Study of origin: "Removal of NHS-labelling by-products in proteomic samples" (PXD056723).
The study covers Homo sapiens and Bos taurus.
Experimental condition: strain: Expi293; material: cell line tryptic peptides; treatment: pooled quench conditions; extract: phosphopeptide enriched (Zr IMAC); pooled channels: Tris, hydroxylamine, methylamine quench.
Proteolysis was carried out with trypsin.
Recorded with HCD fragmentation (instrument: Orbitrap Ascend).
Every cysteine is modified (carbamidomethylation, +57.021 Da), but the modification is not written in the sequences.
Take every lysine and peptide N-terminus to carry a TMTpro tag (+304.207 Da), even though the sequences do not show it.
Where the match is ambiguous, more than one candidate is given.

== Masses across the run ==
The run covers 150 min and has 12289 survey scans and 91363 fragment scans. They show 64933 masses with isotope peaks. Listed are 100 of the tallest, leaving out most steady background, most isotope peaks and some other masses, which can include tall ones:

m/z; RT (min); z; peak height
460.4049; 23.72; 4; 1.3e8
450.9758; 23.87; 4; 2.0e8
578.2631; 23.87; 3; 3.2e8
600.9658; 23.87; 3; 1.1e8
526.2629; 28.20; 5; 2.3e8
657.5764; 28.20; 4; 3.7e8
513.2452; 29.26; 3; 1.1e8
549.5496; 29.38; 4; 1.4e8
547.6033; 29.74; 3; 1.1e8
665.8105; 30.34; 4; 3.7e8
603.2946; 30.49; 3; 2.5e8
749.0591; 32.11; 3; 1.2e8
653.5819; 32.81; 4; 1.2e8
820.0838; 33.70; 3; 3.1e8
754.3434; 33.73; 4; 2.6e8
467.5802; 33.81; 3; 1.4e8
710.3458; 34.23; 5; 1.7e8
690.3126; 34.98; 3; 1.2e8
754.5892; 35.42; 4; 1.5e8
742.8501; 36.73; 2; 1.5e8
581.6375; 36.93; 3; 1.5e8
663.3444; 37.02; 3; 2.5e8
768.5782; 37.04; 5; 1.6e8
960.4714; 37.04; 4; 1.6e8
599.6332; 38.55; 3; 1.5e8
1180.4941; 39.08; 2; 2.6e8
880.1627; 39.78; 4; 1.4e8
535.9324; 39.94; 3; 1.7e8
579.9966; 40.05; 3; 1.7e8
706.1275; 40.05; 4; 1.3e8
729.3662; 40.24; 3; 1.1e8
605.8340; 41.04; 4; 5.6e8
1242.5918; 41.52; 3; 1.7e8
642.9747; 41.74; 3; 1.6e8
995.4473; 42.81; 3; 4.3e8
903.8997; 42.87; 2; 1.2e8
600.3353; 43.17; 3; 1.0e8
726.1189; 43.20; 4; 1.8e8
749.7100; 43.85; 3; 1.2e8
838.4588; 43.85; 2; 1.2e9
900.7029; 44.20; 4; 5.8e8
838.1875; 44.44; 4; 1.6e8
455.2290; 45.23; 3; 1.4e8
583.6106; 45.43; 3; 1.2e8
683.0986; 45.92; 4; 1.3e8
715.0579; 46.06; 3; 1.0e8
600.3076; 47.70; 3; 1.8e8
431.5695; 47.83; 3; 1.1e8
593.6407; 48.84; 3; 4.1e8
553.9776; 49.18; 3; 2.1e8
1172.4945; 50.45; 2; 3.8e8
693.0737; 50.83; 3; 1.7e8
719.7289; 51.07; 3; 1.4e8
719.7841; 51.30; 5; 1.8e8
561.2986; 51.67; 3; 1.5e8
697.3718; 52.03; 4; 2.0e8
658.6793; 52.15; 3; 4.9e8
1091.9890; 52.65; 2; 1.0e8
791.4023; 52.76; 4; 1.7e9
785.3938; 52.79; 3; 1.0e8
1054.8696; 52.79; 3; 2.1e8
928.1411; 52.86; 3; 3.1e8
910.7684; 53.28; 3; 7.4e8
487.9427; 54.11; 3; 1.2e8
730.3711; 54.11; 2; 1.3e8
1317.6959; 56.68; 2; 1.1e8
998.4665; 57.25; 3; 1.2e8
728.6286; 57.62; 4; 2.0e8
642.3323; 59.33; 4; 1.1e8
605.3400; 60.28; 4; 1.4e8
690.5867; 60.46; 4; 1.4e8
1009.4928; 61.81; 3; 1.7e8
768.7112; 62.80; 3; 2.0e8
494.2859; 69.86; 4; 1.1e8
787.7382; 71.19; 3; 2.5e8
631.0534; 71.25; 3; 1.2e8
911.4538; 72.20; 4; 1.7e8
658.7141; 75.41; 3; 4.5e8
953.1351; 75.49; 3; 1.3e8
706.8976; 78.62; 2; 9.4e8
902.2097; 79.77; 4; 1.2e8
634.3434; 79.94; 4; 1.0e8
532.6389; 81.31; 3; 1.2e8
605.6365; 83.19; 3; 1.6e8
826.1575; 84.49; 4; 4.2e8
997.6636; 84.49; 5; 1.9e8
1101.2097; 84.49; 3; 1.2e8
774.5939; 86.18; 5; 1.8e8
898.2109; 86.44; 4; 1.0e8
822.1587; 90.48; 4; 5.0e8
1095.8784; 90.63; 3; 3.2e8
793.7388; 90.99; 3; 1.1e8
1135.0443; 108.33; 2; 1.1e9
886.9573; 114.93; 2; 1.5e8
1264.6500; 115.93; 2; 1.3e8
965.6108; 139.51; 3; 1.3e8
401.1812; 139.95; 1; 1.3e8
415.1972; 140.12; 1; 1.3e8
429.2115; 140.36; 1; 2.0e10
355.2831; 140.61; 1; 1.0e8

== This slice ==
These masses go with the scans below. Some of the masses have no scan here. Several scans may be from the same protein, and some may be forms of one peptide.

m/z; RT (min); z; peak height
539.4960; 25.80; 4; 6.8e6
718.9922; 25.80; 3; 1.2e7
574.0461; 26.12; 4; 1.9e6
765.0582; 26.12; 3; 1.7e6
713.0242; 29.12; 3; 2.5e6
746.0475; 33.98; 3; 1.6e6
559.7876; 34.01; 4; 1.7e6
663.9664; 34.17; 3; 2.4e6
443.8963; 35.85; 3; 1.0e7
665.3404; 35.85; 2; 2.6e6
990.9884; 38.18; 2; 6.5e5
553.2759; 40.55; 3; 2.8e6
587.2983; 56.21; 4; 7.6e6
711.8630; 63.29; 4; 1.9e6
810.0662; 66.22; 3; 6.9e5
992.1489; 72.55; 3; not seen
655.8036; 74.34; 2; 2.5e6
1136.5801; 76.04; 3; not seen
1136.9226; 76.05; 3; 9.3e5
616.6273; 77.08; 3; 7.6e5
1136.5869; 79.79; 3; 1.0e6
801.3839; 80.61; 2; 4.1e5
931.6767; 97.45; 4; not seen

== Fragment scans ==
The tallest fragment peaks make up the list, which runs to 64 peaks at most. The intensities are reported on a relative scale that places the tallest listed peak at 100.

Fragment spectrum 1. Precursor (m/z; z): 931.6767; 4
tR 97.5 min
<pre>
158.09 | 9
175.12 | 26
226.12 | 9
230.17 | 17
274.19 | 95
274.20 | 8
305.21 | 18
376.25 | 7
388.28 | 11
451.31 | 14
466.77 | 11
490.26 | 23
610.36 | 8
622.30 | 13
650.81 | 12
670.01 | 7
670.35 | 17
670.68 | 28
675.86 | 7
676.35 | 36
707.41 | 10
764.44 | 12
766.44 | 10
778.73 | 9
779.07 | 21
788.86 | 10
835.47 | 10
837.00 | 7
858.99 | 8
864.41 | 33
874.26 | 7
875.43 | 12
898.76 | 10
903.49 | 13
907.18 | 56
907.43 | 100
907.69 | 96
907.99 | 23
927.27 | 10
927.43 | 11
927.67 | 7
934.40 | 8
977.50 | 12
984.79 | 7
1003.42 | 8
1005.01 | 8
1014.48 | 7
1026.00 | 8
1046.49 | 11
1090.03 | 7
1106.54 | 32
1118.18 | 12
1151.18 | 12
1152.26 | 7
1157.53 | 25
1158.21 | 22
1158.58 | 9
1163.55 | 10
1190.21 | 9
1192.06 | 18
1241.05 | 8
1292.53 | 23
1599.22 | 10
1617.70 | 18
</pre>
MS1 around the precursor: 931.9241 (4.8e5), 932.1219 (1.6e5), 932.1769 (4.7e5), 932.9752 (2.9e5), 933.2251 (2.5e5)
Annotated peaks:
mz,ion
907.43,precursor-H3PO4⁴⁺ iso1
274.19,y2
907.18,precursor-H3PO4⁴⁺
676.35,b4
864.41,b6
1106.54,b8
670.68,b13³⁺ iso1
175.12,y1
1292.53,y12-H3PO4
490.26,y4
779.07,b16³⁺ iso1
305.21,whole tag
1192.06,y19-H3PO4²⁺
1617.70,y15-H3PO4
670.35,b13³⁺
622.30,b9²⁺
977.50,b7
650.81,b10²⁺
766.44,internal GFEK
1163.55,y18-H3PO4²⁺
788.86,b12²⁺
778.73,b16³⁺
1158.58,b16-H2O²⁺
158.09,y1-NH3
1003.42,y9-H3PO4
1005.01,b13²⁺
934.40,y8
1241.05,y19²⁺
1090.03,y17-H3PO4²⁺
376.25,b1
Best match: AGQDMGLEHGFEKPLDSAMS[+79.9663]AEEDTDVR 85%; alternatively AGQDMGLEHGFEKPLDS[+79.9663]AMSAEEDTDVR 10%
Protein: M-phase phosphoprotein 8 (MPHOSPH8, Q99549)

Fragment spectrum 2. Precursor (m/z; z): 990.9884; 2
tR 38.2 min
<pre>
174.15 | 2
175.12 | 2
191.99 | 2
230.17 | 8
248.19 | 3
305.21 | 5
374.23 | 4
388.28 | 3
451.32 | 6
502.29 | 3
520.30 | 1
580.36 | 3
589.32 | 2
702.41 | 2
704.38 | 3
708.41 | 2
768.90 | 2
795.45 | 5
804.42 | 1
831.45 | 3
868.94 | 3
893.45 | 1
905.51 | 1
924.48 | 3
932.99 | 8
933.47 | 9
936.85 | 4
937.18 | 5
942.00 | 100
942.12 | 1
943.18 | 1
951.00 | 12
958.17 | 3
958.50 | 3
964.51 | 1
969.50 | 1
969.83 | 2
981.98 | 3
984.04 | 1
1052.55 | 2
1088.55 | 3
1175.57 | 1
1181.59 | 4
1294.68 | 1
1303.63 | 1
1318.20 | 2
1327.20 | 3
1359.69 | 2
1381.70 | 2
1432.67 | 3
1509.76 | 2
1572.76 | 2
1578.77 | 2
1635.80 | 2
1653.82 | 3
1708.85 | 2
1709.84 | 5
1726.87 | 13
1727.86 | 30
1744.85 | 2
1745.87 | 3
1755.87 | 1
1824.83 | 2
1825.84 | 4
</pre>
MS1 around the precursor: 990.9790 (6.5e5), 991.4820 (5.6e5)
Annotated peaks:
mz,ion
942.00,precursor-H3PO4²⁺
451.32,y1
795.45,y4
305.21,whole tag
1181.59,y7
1088.55,b7-H3PO4
502.29,b2-H3PO4
831.45,b5-H3PO4
1432.67,b10-H3PO4
924.48,y5
981.98,precursor-H2O²⁺
580.36,y2
1052.55,y6
1381.70,y9
708.41,y3
589.32,b3-H3PO4
1509.76,y10
702.41,b4-H3PO4
1175.57,b8-H3PO4
1303.63,b9-H3PO4
1294.68,y8
Best match: S[+79.9663]QSIEQESQEK 95%
Protein: Pre-mRNA-splicing factor 38B (PRPF38B, Q5VTL8)

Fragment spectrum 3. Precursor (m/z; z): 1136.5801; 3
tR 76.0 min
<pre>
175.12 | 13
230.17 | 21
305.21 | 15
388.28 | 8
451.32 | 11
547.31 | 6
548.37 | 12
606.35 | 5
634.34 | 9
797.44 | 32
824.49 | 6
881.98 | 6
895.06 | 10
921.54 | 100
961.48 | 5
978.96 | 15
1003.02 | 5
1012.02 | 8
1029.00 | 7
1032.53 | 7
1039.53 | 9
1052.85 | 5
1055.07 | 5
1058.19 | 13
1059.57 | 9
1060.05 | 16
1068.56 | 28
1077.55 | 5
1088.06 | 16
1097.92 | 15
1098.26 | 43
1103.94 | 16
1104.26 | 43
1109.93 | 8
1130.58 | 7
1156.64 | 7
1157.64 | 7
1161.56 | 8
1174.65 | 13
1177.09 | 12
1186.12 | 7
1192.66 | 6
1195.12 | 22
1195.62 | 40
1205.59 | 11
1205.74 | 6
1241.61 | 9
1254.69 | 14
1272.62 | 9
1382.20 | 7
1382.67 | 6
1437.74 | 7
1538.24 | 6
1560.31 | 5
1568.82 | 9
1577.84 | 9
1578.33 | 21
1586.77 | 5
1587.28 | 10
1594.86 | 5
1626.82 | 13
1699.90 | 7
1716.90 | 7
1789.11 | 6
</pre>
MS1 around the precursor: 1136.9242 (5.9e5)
Annotated peaks:
mz,ion
921.54,y8
1195.62,b18-H3PO4²⁺ iso1
797.44,b9²⁺
1068.56,b15²⁺
1195.12,b18-H3PO4²⁺
1060.05,b15-NH3²⁺
305.21,whole tag
175.12,y1
1174.65,y11-H3PO4
1272.62,y11
1059.57,b15-H2O²⁺
634.34,b3
1161.56,b8
1012.02,b14²⁺
1716.90,y17-H3PO4
1130.58,precursor-H2O³⁺
1032.53,b7
547.31,b2
824.49,y7
606.35,a3
1003.02,b14-H2O²⁺
961.48,b6
Best match: NQSPTEAEKPASSSLPSS[+79.9663]PPPQLLTR 85%
Protein: Nuclear pore complex protein Nup88 (NUP88, Q99567)

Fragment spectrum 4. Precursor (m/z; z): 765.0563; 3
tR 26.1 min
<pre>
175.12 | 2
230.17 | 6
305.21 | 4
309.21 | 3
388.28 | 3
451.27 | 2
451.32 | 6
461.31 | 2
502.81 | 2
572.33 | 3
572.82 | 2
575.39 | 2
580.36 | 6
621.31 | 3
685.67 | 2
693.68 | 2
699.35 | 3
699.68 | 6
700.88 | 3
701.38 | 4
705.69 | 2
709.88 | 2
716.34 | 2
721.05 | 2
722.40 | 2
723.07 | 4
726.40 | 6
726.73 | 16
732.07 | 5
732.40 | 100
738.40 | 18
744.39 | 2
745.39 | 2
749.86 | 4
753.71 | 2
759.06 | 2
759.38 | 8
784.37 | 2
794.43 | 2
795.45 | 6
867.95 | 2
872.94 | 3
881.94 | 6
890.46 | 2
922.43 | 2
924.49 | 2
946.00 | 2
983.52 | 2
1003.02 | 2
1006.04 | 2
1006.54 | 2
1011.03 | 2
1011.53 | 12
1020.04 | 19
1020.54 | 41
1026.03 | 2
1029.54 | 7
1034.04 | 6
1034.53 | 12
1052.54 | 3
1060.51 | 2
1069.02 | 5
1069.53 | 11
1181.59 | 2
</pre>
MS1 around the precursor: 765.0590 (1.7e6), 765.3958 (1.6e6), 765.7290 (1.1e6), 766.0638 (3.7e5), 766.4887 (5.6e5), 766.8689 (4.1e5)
Compared with scan 2, this peptide measures about 312.18 Da heavier. Shared peaks include that scan's y1, y2, y4, y5, y6 and y7.
Annotated peaks:
mz,ion
732.40,precursor-H3PO4³⁺
1034.53,y6-H2O
759.38,precursor-NH3³⁺
795.45,y4
451.32,y1
580.36,y2
305.21,whole tag
749.86,b9²⁺
701.38,b9-H3PO4²⁺ iso1
572.33,b7-H3PO4²⁺
872.94,b12-H3PO4²⁺
621.31,b7²⁺
309.21,b2²⁺
700.88,b9-H3PO4²⁺
1052.54,y6
924.49,y5
759.06,precursor-H2O³⁺
744.39,b10-H3PO4²⁺
1181.59,y7
451.27,b5-H3PO4²⁺
461.31,b1
867.95,y12-H3PO4²⁺
784.37,b10-H2O²⁺
Best match: RRSQS[+79.9663]IEQESQEK 75%; alternatively RRS[+79.9663]QSIEQESQEK 25%
Protein: Pre-mRNA-splicing factor 38B (PRPF38B, Q5VTL8)

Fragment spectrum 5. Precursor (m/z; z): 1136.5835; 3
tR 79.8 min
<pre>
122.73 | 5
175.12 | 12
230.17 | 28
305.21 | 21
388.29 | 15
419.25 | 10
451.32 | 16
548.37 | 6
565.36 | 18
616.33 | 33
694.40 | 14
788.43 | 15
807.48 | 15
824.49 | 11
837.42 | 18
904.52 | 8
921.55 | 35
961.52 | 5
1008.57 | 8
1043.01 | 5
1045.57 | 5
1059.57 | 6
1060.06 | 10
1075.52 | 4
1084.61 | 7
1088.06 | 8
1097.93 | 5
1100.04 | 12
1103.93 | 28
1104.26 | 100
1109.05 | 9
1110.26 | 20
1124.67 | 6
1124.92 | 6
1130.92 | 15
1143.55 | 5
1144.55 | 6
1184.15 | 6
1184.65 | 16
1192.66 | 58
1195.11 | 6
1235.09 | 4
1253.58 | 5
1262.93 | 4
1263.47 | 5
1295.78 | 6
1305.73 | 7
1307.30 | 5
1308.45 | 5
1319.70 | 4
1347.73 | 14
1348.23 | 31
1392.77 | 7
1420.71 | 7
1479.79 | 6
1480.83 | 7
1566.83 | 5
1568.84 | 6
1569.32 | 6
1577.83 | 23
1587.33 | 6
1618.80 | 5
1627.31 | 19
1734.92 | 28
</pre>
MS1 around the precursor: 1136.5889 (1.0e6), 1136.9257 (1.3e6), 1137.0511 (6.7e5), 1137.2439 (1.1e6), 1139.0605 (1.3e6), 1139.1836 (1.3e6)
The same precursor as scan 3, but 4 min later. A modification may sit on another residue here, which would move the fragments between the two sites. Recurring here: scan 3's y1, y7 and y8.
Annotated peaks:
mz,ion
1104.26,precursor-H3PO4³⁺ iso1
1192.66,y11
921.55,y8
616.33,b3-H3PO4
1348.23,y23²⁺ iso1
1734.92,y17
1103.93,precursor-H3PO4³⁺
305.21,whole tag
837.42,b9²⁺
1184.65,y20²⁺ iso1
788.43,b9-H3PO4²⁺
1130.92,precursor-NH3³⁺
1347.73,y23²⁺
175.12,y1
1100.04,b15-NH3²⁺
824.49,y7
419.25,b1
1060.06,b15-H3PO4²⁺ iso1
904.52,y8-NH3
1008.57,y9
1305.73,y12
1392.77,y13
1195.11,b18-H3PO4²⁺
1059.57,b15-H3PO4²⁺
1184.15,y20²⁺
1144.55,b8-H3PO4 iso1
1479.79,y14
1566.83,y15
1043.01,b14-H2O²⁺
1143.55,b8-H3PO4
1235.09,b18-H2O²⁺
Best match: NQS[+79.9663]PTEAEKPASSSLPSSPPPQLLTR 98%
Protein: Nuclear pore complex protein Nup88 (NUP88, Q99567)

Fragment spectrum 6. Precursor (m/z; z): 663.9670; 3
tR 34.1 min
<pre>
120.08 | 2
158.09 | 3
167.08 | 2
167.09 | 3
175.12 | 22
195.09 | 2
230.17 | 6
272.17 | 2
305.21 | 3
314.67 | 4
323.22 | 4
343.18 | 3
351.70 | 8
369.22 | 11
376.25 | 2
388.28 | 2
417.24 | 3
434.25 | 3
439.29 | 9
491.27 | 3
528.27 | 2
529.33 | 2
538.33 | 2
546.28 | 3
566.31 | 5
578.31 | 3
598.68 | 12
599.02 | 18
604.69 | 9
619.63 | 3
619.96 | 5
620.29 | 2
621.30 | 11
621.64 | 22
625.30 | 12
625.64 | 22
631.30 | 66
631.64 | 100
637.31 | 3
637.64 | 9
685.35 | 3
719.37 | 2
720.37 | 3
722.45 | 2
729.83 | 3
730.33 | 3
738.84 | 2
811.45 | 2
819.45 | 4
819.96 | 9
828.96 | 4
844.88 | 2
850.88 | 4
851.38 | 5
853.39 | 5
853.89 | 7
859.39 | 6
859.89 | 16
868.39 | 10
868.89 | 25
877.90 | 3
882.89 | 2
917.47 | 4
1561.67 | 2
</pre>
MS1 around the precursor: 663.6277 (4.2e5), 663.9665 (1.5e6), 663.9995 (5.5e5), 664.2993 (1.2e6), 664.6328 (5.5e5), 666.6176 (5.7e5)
Annotated peaks:
mz,ion
631.64,precursor-H3PO4³⁺ iso1
631.30,precursor-H3PO4³⁺
175.12,y1
351.70,y5²⁺
859.39,b13-H3PO4²⁺
314.67,b3²⁺
730.33,y13-H3PO4²⁺ iso1
729.83,y13-H3PO4²⁺
305.21,whole tag
434.25,b1
546.28,y4
491.27,b2
343.18,b4²⁺
685.35,b4
158.09,y1-NH3
417.24,y3
120.08,Imm-F
528.27,y4-H2O
Best match: EGHGS[+79.9663]SSFDRELER 40%; alternatively EGHGSS[+79.9663]SFDRELER 35%; alternatively EGHGSSS[+79.9663]FDRELER 25%
Protein: Pre-mRNA-splicing factor 38B (PRPF38B, Q5VTL8)

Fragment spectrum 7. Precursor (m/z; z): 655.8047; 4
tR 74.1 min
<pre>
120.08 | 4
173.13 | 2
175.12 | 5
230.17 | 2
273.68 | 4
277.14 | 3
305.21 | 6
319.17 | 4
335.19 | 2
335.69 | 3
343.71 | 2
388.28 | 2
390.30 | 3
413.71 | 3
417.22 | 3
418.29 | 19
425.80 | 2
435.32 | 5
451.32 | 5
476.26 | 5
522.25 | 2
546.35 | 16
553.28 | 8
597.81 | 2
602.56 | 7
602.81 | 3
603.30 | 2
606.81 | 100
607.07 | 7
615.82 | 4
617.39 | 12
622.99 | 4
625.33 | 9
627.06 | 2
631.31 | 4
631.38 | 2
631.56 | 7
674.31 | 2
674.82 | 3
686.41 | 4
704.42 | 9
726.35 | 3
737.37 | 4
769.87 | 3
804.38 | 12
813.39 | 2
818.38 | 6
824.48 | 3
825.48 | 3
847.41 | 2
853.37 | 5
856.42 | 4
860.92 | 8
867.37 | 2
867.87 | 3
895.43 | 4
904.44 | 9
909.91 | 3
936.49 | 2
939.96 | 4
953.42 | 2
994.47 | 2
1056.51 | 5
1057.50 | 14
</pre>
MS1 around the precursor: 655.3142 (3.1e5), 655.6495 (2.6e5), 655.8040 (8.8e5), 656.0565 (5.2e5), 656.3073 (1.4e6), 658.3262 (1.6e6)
Annotated peaks:
mz,ion
418.29,b1
546.35,b2
617.39,b3
625.33,y11-H3PO4²⁺
704.42,b4
553.28,y5
631.56,precursor-H3PO4⁴⁺ iso1
305.21,whole tag
175.12,y1
853.37,y15-H3PO4²⁺
319.17,y3
631.31,precursor-H3PO4⁴⁺
120.08,Imm-F
686.41,b4-H2O
726.35,y13-H3PO4²⁺
277.14,y5²⁺
674.82,y11²⁺ iso1
390.30,a1
769.87,y14-H3PO4²⁺
909.91,y16-H3PO4²⁺
847.41,y8-H3PO4
674.31,y11²⁺
994.47,y9-H3PO4
953.42,y17-H3PO4²⁺
Best match: LQASLS[+79.9663]SSDVRFPQS[+79.9663]PHSGR 80%; alternatively LQASLSS[+79.9663]SDVRFPQS[+79.9663]PHSGR 15%
Protein: Protein Shroom2 (SHROOM2, Q13796)

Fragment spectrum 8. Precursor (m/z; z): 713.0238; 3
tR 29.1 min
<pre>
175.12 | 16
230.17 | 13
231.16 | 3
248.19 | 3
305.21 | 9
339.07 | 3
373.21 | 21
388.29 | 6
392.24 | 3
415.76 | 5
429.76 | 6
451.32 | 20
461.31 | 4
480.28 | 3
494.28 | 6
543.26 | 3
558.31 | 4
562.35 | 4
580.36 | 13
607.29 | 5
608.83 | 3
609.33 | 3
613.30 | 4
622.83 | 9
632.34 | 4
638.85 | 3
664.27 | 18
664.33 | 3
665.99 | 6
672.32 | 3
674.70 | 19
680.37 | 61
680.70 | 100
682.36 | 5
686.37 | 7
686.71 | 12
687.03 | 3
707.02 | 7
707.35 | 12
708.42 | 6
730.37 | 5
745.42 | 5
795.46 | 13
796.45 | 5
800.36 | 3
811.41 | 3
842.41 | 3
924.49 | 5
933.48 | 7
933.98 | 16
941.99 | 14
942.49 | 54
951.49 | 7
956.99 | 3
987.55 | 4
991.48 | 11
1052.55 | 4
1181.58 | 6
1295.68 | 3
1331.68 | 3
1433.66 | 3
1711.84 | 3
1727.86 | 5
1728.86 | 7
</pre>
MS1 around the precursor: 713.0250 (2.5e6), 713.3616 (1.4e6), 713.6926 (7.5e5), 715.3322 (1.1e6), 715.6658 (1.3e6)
Relative to scan 2, this peptide measures about 156.09 Da heavier. Shared peaks include scan 2's y1, y2, y3, y4, y5, y6 and y7.
Annotated peaks:
mz,ion
680.70,precursor-H3PO4³⁺ iso1
680.37,precursor-H3PO4³⁺
373.21,b4-H3PO4²⁺
451.32,y1
580.36,y2
795.46,y4
707.35,precursor-NH3³⁺
305.21,whole tag
622.83,b8-H3PO4²⁺
707.02,precursor-H2O³⁺
1181.58,y7
494.28,b6-H3PO4²⁺
429.76,b5-H3PO4²⁺
708.42,y3
924.49,y5
607.29,b7²⁺
730.37,b10-H3PO4²⁺
745.42,b4-H3PO4
558.31,b7-H3PO4²⁺
562.35,y2-H2O
987.55,b6-H3PO4
1052.55,y6
461.31,b1
231.16,b1²⁺
1331.68,b9-H3PO4
543.26,b6²⁺
Best match: RSQS[+79.9663]IEQESQEK 75%; alternatively RS[+79.9663]QSIEQESQEK 25%
Protein: Pre-mRNA-splicing factor 38B (PRPF38B, Q5VTL8)

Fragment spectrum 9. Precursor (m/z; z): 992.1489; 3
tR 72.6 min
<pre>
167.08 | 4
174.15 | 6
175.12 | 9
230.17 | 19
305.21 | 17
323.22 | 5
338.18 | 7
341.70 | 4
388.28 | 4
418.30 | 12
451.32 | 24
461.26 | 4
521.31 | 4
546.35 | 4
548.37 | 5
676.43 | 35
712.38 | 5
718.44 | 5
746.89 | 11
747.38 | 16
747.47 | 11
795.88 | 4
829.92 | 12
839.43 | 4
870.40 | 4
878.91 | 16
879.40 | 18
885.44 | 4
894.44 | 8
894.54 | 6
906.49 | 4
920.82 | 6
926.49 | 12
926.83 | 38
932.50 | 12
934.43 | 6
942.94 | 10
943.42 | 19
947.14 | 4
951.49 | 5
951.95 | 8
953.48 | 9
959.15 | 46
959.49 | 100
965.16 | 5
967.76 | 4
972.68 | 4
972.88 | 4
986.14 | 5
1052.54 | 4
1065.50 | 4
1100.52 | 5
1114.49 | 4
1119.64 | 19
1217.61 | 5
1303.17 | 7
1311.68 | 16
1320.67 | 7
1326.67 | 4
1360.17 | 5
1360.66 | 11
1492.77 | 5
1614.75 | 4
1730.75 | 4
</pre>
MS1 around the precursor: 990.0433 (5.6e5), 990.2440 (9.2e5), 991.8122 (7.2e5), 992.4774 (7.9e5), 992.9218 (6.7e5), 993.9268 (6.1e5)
Annotated peaks:
mz,ion
959.49,precursor-H3PO4³⁺ iso1
959.15,precursor-H3PO4³⁺
676.43,y3
451.32,y1
1119.64,y7
305.21,whole tag
747.38,b11-H3PO4²⁺ iso1
878.91,b13-H3PO4²⁺
418.30,b1
932.50,b6-H2O
746.89,b11-H3PO4²⁺
747.47,y4
894.54,y5
986.14,precursor-NH3³⁺
1492.77,b11-H3PO4
712.38,b10²⁺
1100.52,b17-H3PO4²⁺
718.44,b4
795.88,b11²⁺
546.35,b2
Best match: LQTATMETSRS[+79.9663]PS[+79.9663]PQFAPQK with an M+1 precursor 90%
Protein: Protein Shroom2 (SHROOM2, Q13796)

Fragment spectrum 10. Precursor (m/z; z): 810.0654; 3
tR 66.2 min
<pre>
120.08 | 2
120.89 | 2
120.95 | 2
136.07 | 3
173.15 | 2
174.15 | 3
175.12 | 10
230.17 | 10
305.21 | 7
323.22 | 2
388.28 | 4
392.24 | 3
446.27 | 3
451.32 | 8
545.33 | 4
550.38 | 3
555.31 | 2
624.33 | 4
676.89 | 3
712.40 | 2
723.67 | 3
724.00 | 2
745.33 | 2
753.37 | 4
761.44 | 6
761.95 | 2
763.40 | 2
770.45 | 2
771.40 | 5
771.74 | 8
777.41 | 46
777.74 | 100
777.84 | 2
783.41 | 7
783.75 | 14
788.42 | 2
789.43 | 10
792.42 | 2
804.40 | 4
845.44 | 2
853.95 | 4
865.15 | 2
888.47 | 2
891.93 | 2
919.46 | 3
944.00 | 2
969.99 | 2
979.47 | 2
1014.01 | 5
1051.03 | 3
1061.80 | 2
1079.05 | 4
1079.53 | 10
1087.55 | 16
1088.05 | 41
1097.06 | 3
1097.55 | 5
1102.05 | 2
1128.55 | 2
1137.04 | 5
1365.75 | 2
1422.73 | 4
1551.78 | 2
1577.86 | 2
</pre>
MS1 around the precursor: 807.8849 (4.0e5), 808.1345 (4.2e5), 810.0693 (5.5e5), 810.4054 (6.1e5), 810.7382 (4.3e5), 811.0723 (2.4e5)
Annotated peaks:
mz,ion
777.74,precursor-H3PO4³⁺ iso1
777.41,precursor-H3PO4³⁺
175.12,y1
789.43,y11²⁺
305.21,whole tag
771.40,y7-NH3
545.33,y5
804.40,precursor-NH3³⁺
624.33,b3-H3PO4
853.95,y12²⁺
753.37,b4-H3PO4
446.27,y4
919.46,y8
392.24,b1
136.07,Imm-Y
788.42,y7
969.99,y14-H3PO4²⁺
888.47,y13-H3PO4²⁺
845.44,y12-NH3²⁺
979.47,b6-H3PO4
1577.86,y11
555.31,b2
Best match: SYS[+79.9663]EPEKMNEVGLTR 99%
Protein: Protein Shroom2 (SHROOM2, Q13796)

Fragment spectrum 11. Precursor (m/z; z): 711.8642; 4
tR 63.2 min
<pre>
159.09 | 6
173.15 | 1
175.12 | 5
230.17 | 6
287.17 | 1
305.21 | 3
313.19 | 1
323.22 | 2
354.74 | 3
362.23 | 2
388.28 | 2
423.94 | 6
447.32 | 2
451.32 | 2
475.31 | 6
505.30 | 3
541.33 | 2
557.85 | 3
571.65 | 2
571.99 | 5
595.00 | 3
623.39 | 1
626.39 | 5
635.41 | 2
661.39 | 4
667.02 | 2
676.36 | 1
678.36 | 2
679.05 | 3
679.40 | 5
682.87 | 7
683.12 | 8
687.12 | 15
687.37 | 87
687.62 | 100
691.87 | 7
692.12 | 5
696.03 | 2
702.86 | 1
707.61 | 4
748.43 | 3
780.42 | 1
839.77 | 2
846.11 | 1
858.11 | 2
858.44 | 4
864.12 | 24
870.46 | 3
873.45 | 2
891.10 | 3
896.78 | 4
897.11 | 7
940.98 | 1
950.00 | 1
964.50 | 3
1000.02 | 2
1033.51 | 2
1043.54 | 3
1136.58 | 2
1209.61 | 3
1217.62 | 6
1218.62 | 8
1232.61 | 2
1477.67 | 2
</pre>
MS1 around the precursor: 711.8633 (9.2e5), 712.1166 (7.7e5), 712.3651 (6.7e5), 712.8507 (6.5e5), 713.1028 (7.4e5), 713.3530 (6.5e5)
Annotated peaks:
mz,ion
687.62,precursor-H3PO4⁴⁺ iso1
687.37,precursor-H3PO4⁴⁺
159.09,Imm-W
423.94,y5³⁺
475.31,b2
571.99,y9³⁺
175.12,y1
707.61,precursor-NH3⁴⁺
661.39,b3
964.50,b6
305.21,whole tag
505.30,y7³⁺
1043.54,y13-H3PO4²⁺
354.74,y3²⁺
748.43,b4
635.41,y5²⁺
362.23,b1
1477.67,b11-H3PO4
1000.02,y12-H3PO4²⁺
1136.58,y14-H3PO4²⁺
447.32,a2
1033.51,b7-H3PO4
940.98,y10²⁺
Best match: GLWSTDS[+79.9663]AEEDKETKR 95%
Protein: M-phase phosphoprotein 8 (MPHOSPH8, Q99549)

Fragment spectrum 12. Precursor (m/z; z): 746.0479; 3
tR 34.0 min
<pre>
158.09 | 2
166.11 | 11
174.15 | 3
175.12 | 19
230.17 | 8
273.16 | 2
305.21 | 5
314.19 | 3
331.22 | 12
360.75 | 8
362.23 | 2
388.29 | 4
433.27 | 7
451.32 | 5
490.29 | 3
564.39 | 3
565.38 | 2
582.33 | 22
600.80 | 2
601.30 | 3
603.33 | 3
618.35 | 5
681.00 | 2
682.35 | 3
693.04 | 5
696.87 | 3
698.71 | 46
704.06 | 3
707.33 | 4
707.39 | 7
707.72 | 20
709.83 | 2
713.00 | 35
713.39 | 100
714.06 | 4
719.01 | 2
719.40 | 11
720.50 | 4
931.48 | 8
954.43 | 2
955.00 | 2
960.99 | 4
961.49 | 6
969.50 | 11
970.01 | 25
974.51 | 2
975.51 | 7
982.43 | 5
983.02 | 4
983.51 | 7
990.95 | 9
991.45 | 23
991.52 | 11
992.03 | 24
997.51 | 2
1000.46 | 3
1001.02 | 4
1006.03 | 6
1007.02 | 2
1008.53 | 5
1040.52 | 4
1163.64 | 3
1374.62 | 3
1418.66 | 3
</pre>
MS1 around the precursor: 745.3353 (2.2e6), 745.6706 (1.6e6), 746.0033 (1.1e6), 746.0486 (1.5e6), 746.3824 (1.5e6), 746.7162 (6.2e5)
Annotated peaks:
mz,ion
713.39,precursor-H3PO4³⁺
582.33,y7²⁺
360.75,y3²⁺
433.27,b1
975.51,b6-H3PO4
305.21,whole tag
451.32,y1
720.50,y3
603.33,b3-H3PO4
1163.64,y7
1418.66,b10-H3PO4
564.39,y2
709.83,b10-H3PO4²⁺
Best match: QTS[+79.9663]RTDCPADRLK 55%; alternatively QT[+79.9663]SRTDCPADRLK 25%; alternatively QTSRT[+79.9663]DCPADRLK 15%
Protein: Mitogen-activated protein kinase kinase kinase 4 (MAP3K4, Q9Y6R4)

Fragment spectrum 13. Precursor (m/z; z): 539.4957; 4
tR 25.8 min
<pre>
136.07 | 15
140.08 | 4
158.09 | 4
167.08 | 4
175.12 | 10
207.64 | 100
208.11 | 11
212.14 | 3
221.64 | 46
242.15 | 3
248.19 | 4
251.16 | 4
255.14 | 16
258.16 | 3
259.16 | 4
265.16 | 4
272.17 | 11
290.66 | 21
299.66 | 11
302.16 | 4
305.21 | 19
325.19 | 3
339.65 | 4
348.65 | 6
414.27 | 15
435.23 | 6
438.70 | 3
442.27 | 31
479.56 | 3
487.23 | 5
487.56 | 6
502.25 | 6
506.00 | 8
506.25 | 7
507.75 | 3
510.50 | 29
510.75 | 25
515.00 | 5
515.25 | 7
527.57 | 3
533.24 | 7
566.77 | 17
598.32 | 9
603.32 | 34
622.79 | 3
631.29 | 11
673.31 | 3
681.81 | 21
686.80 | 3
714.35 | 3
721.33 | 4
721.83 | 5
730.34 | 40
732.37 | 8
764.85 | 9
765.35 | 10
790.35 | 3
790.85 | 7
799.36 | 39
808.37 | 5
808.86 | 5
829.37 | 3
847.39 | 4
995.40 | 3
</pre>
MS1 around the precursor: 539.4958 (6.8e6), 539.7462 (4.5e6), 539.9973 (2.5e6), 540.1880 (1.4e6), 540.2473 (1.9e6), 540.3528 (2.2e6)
Annotated peaks:
mz,ion
221.64,b1²⁺
730.34,y12²⁺
603.32,y5
442.27,b1
681.81,y11²⁺
305.21,whole tag
566.77,y9²⁺
255.14,y2-NH3
136.07,Imm-Y
414.27,a1
299.66,b3-H3PO4²⁺
272.17,y2
631.29,y10²⁺
175.12,y1
765.35,y13-H3PO4²⁺ iso1
764.85,y13-H3PO4²⁺
598.32,b3-H3PO4
732.37,y6
515.25,precursor-H3PO4⁴⁺ iso1
348.65,b3²⁺
435.23,y3
487.56,y12³⁺ iso1
502.25,y8²⁺
808.86,y14-H3PO4²⁺ iso1
515.00,precursor-H3PO4⁴⁺
487.23,y12³⁺
721.83,y12-NH3²⁺
808.37,y14-H3PO4²⁺
265.16,b2²⁺
302.16,y5²⁺
847.39,y7
158.09,y1-NH3
339.65,b3-H2O²⁺
721.33,y12-H2O²⁺
714.35,y6-H2O
438.70,b5-H2O²⁺
Best match: HSS[+79.9663]PTEERDEPAYPR 98%
Protein: Mitogen-activated protein kinase kinase kinase 4 (MAP3K4, Q9Y6R4)

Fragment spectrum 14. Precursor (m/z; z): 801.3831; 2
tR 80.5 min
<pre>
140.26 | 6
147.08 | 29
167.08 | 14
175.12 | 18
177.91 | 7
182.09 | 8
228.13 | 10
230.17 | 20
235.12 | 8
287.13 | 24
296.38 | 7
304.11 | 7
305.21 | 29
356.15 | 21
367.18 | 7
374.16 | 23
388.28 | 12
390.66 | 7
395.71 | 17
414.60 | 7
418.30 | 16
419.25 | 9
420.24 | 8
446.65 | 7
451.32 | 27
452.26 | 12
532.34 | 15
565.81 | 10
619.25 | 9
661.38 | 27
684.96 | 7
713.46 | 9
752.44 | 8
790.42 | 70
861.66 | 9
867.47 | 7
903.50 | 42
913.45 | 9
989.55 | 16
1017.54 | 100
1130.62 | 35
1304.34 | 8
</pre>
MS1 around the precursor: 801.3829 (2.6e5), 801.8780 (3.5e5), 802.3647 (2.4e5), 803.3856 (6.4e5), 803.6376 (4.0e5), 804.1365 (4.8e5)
Annotated peaks:
mz,ion
1017.54,b6
790.42,b4
903.50,b5
1130.62,b7
147.08,y1
305.21,whole tag
661.38,b3
287.13,y3-H3PO4
374.16,y4-H3PO4
989.55,a6
532.34,b2
228.13,internal LN
419.25,b1
Best match: NLEELNISS[+79.9663]AQ 90%; alternatively NLEELNIS[+79.9663]SAQ 10%
Protein: Small ribosomal subunit protein uS17m (MRPS17, Q9Y2R5)

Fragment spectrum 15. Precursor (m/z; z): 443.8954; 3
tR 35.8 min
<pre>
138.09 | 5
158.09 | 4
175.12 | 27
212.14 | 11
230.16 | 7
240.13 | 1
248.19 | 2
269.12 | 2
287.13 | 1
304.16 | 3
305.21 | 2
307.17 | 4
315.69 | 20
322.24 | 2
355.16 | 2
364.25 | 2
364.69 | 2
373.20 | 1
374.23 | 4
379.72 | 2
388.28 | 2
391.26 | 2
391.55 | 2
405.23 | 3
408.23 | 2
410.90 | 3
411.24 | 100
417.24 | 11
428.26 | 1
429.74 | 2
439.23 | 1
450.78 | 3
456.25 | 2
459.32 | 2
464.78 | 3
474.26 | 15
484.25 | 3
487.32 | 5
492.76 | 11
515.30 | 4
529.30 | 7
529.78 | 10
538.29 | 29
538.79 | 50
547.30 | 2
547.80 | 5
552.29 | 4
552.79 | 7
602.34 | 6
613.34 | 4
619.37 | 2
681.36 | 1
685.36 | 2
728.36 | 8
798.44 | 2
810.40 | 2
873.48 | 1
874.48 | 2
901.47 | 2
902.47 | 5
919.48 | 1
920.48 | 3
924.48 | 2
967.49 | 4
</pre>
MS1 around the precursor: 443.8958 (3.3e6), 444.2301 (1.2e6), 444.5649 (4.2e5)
Annotated peaks:
mz,ion
411.24,precursor-H3PO4³⁺
175.12,y1
315.69,y5²⁺
474.26,y4
417.24,y3
728.36,y6-NH3
529.30,b7-H3PO4²⁺
602.34,b3-H3PO4
487.32,b2-H3PO4
158.09,y1-NH3
307.17,y5-NH3²⁺
613.34,y5-NH3
304.16,y2
464.78,b6-H3PO4²⁺
305.21,whole tag
379.72,b4-H3PO4²⁺
429.74,y7²⁺
408.23,b5-H3PO4²⁺
456.25,y4-H2O
364.69,y6-NH3²⁺
287.13,y2-NH3
373.20,y6²⁺
Best match: S[+79.9663]IDRGLER 99%
Protein: Pre-mRNA-splicing factor 38B (PRPF38B, Q5VTL8)

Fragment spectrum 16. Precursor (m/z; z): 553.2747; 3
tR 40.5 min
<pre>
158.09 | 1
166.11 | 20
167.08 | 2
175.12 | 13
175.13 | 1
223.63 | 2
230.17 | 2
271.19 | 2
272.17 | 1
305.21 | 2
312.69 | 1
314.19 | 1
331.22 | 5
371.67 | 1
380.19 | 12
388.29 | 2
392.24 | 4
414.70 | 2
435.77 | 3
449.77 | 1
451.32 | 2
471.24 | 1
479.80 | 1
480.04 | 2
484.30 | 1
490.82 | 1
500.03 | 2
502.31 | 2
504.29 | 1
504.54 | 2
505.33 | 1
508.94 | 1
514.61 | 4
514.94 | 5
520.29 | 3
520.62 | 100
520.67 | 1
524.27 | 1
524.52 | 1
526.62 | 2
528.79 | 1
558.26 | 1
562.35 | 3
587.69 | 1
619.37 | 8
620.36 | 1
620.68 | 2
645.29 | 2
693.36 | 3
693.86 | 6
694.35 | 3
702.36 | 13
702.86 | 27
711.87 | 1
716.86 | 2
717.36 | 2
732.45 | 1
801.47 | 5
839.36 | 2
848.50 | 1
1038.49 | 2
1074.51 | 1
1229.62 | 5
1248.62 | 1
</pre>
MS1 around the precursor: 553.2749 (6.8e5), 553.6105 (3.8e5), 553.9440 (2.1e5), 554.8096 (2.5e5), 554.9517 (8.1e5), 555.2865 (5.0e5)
Annotated peaks:
mz,ion
520.62,precursor-H3PO4³⁺
166.11,y2²⁺
175.12,y1
380.19,y6²⁺
619.37,b4
1229.62,b10-H3PO4
801.47,b6-H3PO4
331.22,y2
392.24,b1
693.36,b11-H3PO4²⁺
562.35,b3
223.63,y3²⁺
305.21,whole tag
645.29,y5-NH3
414.70,y7-H3PO4²⁺
505.33,b2
471.24,y8-H3PO4²⁺
314.19,y2-NH3
158.09,y1-NH3
732.45,b5
371.67,y6-NH3²⁺
558.26,y4-NH3
Best match: SLGGIS[+79.9663]PSEDRR 99%
Protein: Unconventional myosin-IXa (MYO9A, B2RTY4)

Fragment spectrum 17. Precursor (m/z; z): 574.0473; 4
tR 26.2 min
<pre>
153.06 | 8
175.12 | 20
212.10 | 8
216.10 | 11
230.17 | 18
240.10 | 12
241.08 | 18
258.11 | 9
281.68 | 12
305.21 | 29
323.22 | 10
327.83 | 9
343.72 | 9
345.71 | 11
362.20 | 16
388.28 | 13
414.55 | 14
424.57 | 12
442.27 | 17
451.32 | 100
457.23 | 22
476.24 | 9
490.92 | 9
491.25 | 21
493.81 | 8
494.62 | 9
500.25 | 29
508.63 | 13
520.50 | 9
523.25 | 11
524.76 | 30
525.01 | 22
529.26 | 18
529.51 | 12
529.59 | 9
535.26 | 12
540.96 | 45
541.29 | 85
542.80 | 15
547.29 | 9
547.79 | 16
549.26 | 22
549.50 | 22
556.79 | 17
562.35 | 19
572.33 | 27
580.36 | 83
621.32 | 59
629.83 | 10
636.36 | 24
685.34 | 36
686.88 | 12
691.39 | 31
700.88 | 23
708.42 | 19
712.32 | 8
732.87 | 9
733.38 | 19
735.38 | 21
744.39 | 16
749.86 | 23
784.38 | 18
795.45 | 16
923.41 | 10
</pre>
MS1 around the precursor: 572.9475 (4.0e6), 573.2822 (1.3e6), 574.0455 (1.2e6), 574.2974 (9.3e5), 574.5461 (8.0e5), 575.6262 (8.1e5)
Against scan 2, the neutral mass is about 312.20 Da heavier. Recurring here: that scan's y1, y2, y3 and y4.
Annotated peaks:
mz,ion
451.32,y1
580.36,y2
621.32,b7²⁺
685.34,b8²⁺
691.39,y3-NH3
305.21,whole tag
500.25,b5²⁺
572.33,b7-H3PO4²⁺
636.36,b8-H3PO4²⁺
749.86,b9²⁺
700.88,b9-H3PO4²⁺
457.23,b8³⁺
491.25,b5-H2O²⁺
708.42,y3
562.35,y2-H2O
784.38,b10-H2O²⁺
529.26,b10³⁺
556.79,b6²⁺
795.45,y4
744.39,b10-H3PO4²⁺
547.79,b6-H2O²⁺
414.55,b7³⁺
240.10,internal EQ-H2O
281.68,y2-H2O²⁺
345.71,y3-H2O²⁺
216.10,internal QS
258.11,internal EQ
343.72,b3-H3PO4²⁺
Best match: RRS[+79.9663]QSIEQESQEK 80%; alternatively RRSQS[+79.9663]IEQESQEK 15%
Protein: Pre-mRNA-splicing factor 38B (PRPF38B, Q5VTL8)

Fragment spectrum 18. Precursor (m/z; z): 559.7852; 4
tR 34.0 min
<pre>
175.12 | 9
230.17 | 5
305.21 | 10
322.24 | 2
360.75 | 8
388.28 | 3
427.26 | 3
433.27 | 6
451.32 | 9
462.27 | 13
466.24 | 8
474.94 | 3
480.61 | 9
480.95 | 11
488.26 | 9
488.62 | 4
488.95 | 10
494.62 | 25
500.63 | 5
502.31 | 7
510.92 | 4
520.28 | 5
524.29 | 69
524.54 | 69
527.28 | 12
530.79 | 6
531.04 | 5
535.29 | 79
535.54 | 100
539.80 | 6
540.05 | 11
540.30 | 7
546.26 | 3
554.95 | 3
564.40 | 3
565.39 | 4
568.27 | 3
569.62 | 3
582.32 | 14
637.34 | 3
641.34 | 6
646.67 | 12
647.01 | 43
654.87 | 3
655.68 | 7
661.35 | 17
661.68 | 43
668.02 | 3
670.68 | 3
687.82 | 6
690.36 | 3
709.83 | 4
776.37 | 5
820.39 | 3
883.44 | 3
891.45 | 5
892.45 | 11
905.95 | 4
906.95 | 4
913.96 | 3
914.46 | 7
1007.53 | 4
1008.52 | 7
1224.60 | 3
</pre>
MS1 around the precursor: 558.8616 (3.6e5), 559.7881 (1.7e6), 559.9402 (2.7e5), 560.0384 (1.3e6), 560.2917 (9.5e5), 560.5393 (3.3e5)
Annotated peaks:
mz,ion
535.54,precursor-H3PO4⁴⁺ iso1
535.29,precursor-H3PO4⁴⁺
582.32,y7²⁺
305.21,whole tag
451.32,y1
488.26,b6-H3PO4²⁺
360.75,y3²⁺
502.31,y6²⁺
433.27,b1
709.83,b10-H3PO4²⁺
690.36,y9²⁺
568.27,y11³⁺
564.40,y2
Best match: QTS[+79.9663]RTDCPADRLK 50%; alternatively QT[+79.9663]SRTDCPADRLK 40%; alternatively QTSRT[+79.9663]DCPADRLK 5%
Protein: Mitogen-activated protein kinase kinase kinase 4 (MAP3K4, Q9Y6R4)

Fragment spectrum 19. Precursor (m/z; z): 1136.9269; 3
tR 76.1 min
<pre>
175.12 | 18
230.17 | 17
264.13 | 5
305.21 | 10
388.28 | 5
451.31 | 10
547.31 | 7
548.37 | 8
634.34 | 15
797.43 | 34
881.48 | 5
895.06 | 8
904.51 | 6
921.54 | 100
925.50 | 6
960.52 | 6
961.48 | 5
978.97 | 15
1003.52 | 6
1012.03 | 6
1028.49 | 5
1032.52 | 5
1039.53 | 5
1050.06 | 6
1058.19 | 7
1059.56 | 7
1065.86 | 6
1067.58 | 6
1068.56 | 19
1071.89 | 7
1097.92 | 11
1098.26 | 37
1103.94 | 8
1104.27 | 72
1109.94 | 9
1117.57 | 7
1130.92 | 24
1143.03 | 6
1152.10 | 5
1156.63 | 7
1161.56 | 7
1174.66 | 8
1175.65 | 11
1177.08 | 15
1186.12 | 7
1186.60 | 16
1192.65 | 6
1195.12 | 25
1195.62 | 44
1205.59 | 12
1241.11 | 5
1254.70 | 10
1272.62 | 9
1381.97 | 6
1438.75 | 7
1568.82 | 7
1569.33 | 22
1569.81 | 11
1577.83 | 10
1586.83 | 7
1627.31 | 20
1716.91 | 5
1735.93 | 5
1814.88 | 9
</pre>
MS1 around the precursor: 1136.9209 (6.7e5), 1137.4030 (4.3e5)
Annotated peaks:
mz,ion
921.54,y8
1195.62,b18-H3PO4²⁺ iso1
797.43,b9²⁺
1195.12,b18-H3PO4²⁺
1130.92,precursor-NH3³⁺
1068.56,b15²⁺
175.12,y1
634.34,b3
1175.65,y11-H3PO4 iso1
305.21,whole tag
1814.88,y17
1272.62,y11
1174.66,y11-H3PO4
547.31,b2
1161.56,b8
1059.56,b15-H2O²⁺
1012.03,b14²⁺
904.51,y8-NH3
960.52,internal PTEAEK
1003.52,b14-NH3²⁺
881.48,b11²⁺
1716.91,y17-H3PO4
1152.10,b17-NH3²⁺
1032.52,b7
961.48,b6
Best match: NQSPTEAEKPASSSLPSS[+79.9663]PPPQLLTR with an M+1 precursor 80%; alternatively NQSPTEAEKPASSSLPS[+79.9663]SPPPQLLTR with an M+1 precursor 5%
Protein: Nuclear pore complex protein Nup88 (NUP88, Q99567)

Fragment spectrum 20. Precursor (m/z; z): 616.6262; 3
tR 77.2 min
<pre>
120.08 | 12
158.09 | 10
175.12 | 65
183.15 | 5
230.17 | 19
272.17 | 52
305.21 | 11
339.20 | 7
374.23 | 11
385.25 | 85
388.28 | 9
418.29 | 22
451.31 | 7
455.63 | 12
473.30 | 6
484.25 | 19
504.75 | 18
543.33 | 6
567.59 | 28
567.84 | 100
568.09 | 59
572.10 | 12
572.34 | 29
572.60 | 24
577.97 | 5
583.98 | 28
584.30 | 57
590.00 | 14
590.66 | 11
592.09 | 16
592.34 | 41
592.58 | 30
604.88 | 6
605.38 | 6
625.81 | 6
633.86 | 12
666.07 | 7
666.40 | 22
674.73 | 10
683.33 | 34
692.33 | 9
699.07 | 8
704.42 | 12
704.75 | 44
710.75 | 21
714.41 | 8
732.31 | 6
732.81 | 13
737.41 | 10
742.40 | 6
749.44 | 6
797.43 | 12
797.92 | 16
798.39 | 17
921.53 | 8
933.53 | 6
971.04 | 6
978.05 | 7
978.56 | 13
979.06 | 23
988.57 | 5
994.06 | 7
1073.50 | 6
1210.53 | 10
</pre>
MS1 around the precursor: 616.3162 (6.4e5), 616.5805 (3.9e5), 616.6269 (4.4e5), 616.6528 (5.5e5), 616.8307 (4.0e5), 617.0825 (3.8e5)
Annotated peaks:
mz,ion
385.25,y3
175.12,y1
683.33,b9-H3PO4²⁺
504.75,b6-H3PO4²⁺
120.08,Imm-F
305.21,whole tag
158.09,y1-NH3
339.20,b3-H3PO4²⁺
1073.50,y9
625.81,b8-H3PO4²⁺
732.31,b9²⁺
742.40,y6
Best match: RFS[+79.9663]SEDLEDPLR 90%
Protein: Fas-binding factor 1 (FBF1, Q8TES7)

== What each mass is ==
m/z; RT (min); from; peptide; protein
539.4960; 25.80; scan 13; HSS[+79.9663]PTEERDEPAYPR; MAP3K4
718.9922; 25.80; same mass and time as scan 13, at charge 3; HSS[+79.9663]PTEERDEPAYPR; MAP3K4
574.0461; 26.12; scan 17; RRS[+79.9663]QSIEQESQEK (site uncertain); PRPF38B
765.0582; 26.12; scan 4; RRSQS[+79.9663]IEQESQEK (site uncertain); PRPF38B
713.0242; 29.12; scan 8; RSQS[+79.9663]IEQESQEK (site uncertain); PRPF38B
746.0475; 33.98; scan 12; QTS[+79.9663]RTDCPADRLK (site uncertain); MAP3K4
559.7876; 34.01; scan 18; QTS[+79.9663]RTDCPADRLK (site uncertain); MAP3K4
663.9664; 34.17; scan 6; EGHGS[+79.9663]SSFDRELER (site uncertain); PRPF38B
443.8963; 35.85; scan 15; S[+79.9663]IDRGLER; PRPF38B
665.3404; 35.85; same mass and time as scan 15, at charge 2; S[+79.9663]IDRGLER; PRPF38B
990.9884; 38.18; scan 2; S[+79.9663]QSIEQESQEK; PRPF38B
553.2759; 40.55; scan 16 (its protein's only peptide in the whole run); SLGGIS[+79.9663]PSEDRR; MYO9A (rests on one peptide)
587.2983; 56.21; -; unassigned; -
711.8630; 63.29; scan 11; GLWSTDS[+79.9663]AEEDKETKR; MPHOSPH8
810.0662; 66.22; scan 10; SYS[+79.9663]EPEKMNEVGLTR; SHROOM2
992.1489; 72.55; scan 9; LQTATMETSRS[+79.9663]PS[+79.9663]PQFAPQK with an M+1 precursor; SHROOM2
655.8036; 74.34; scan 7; LQASLS[+79.9663]SSDVRFPQS[+79.9663]PHSGR (site uncertain); SHROOM2
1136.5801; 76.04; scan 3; NQSPTEAEKPASSSLPSS[+79.9663]PPPQLLTR; NUP88
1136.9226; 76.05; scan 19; NQSPTEAEKPASSSLPSS[+79.9663]PPPQLLTR with an M+1 precursor (site uncertain); NUP88
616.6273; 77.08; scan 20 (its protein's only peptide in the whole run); RFS[+79.9663]SEDLEDPLR; FBF1 (rests on one peptide)
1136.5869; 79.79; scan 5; NQS[+79.9663]PTEAEKPASSSLPSSPPPQLLTR; NUP88
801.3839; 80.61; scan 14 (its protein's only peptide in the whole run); NLEELNISS[+79.9663]AQ (site uncertain); MRPS17 (rests on one peptide)
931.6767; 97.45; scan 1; AGQDMGLEHGFEKPLDSAMS[+79.9663]AEEDTDVR (site uncertain); MPHOSPH8

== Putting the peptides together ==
- Scans 1 and 11: 2 peptides of M-phase phosphoprotein 8 (MPHOSPH8, Q99549). These scans cover residues 300-327 and 397-412 of its 860 residues.
- Scans 2, 4, 6, 8, 15 and 17: 5 peptides of Pre-mRNA-splicing factor 38B (PRPF38B, Q5VTL8). These scans cover residues 284-297, 320-327 and 525-537 of its 546 residues.
- Scans 7, 9 and 10: 3 peptides of Protein Shroom2 (SHROOM2, Q13796). These scans cover residues 408-427, 762-776 and 1161-1180 of its 1616 residues.
- Scans 12, 13 and 18: 2 peptides of Mitogen-activated protein kinase kinase kinase 4 (MAP3K4, Q9Y6R4). These scans cover residues 212-224 and 1250-1264 of its 1608 residues.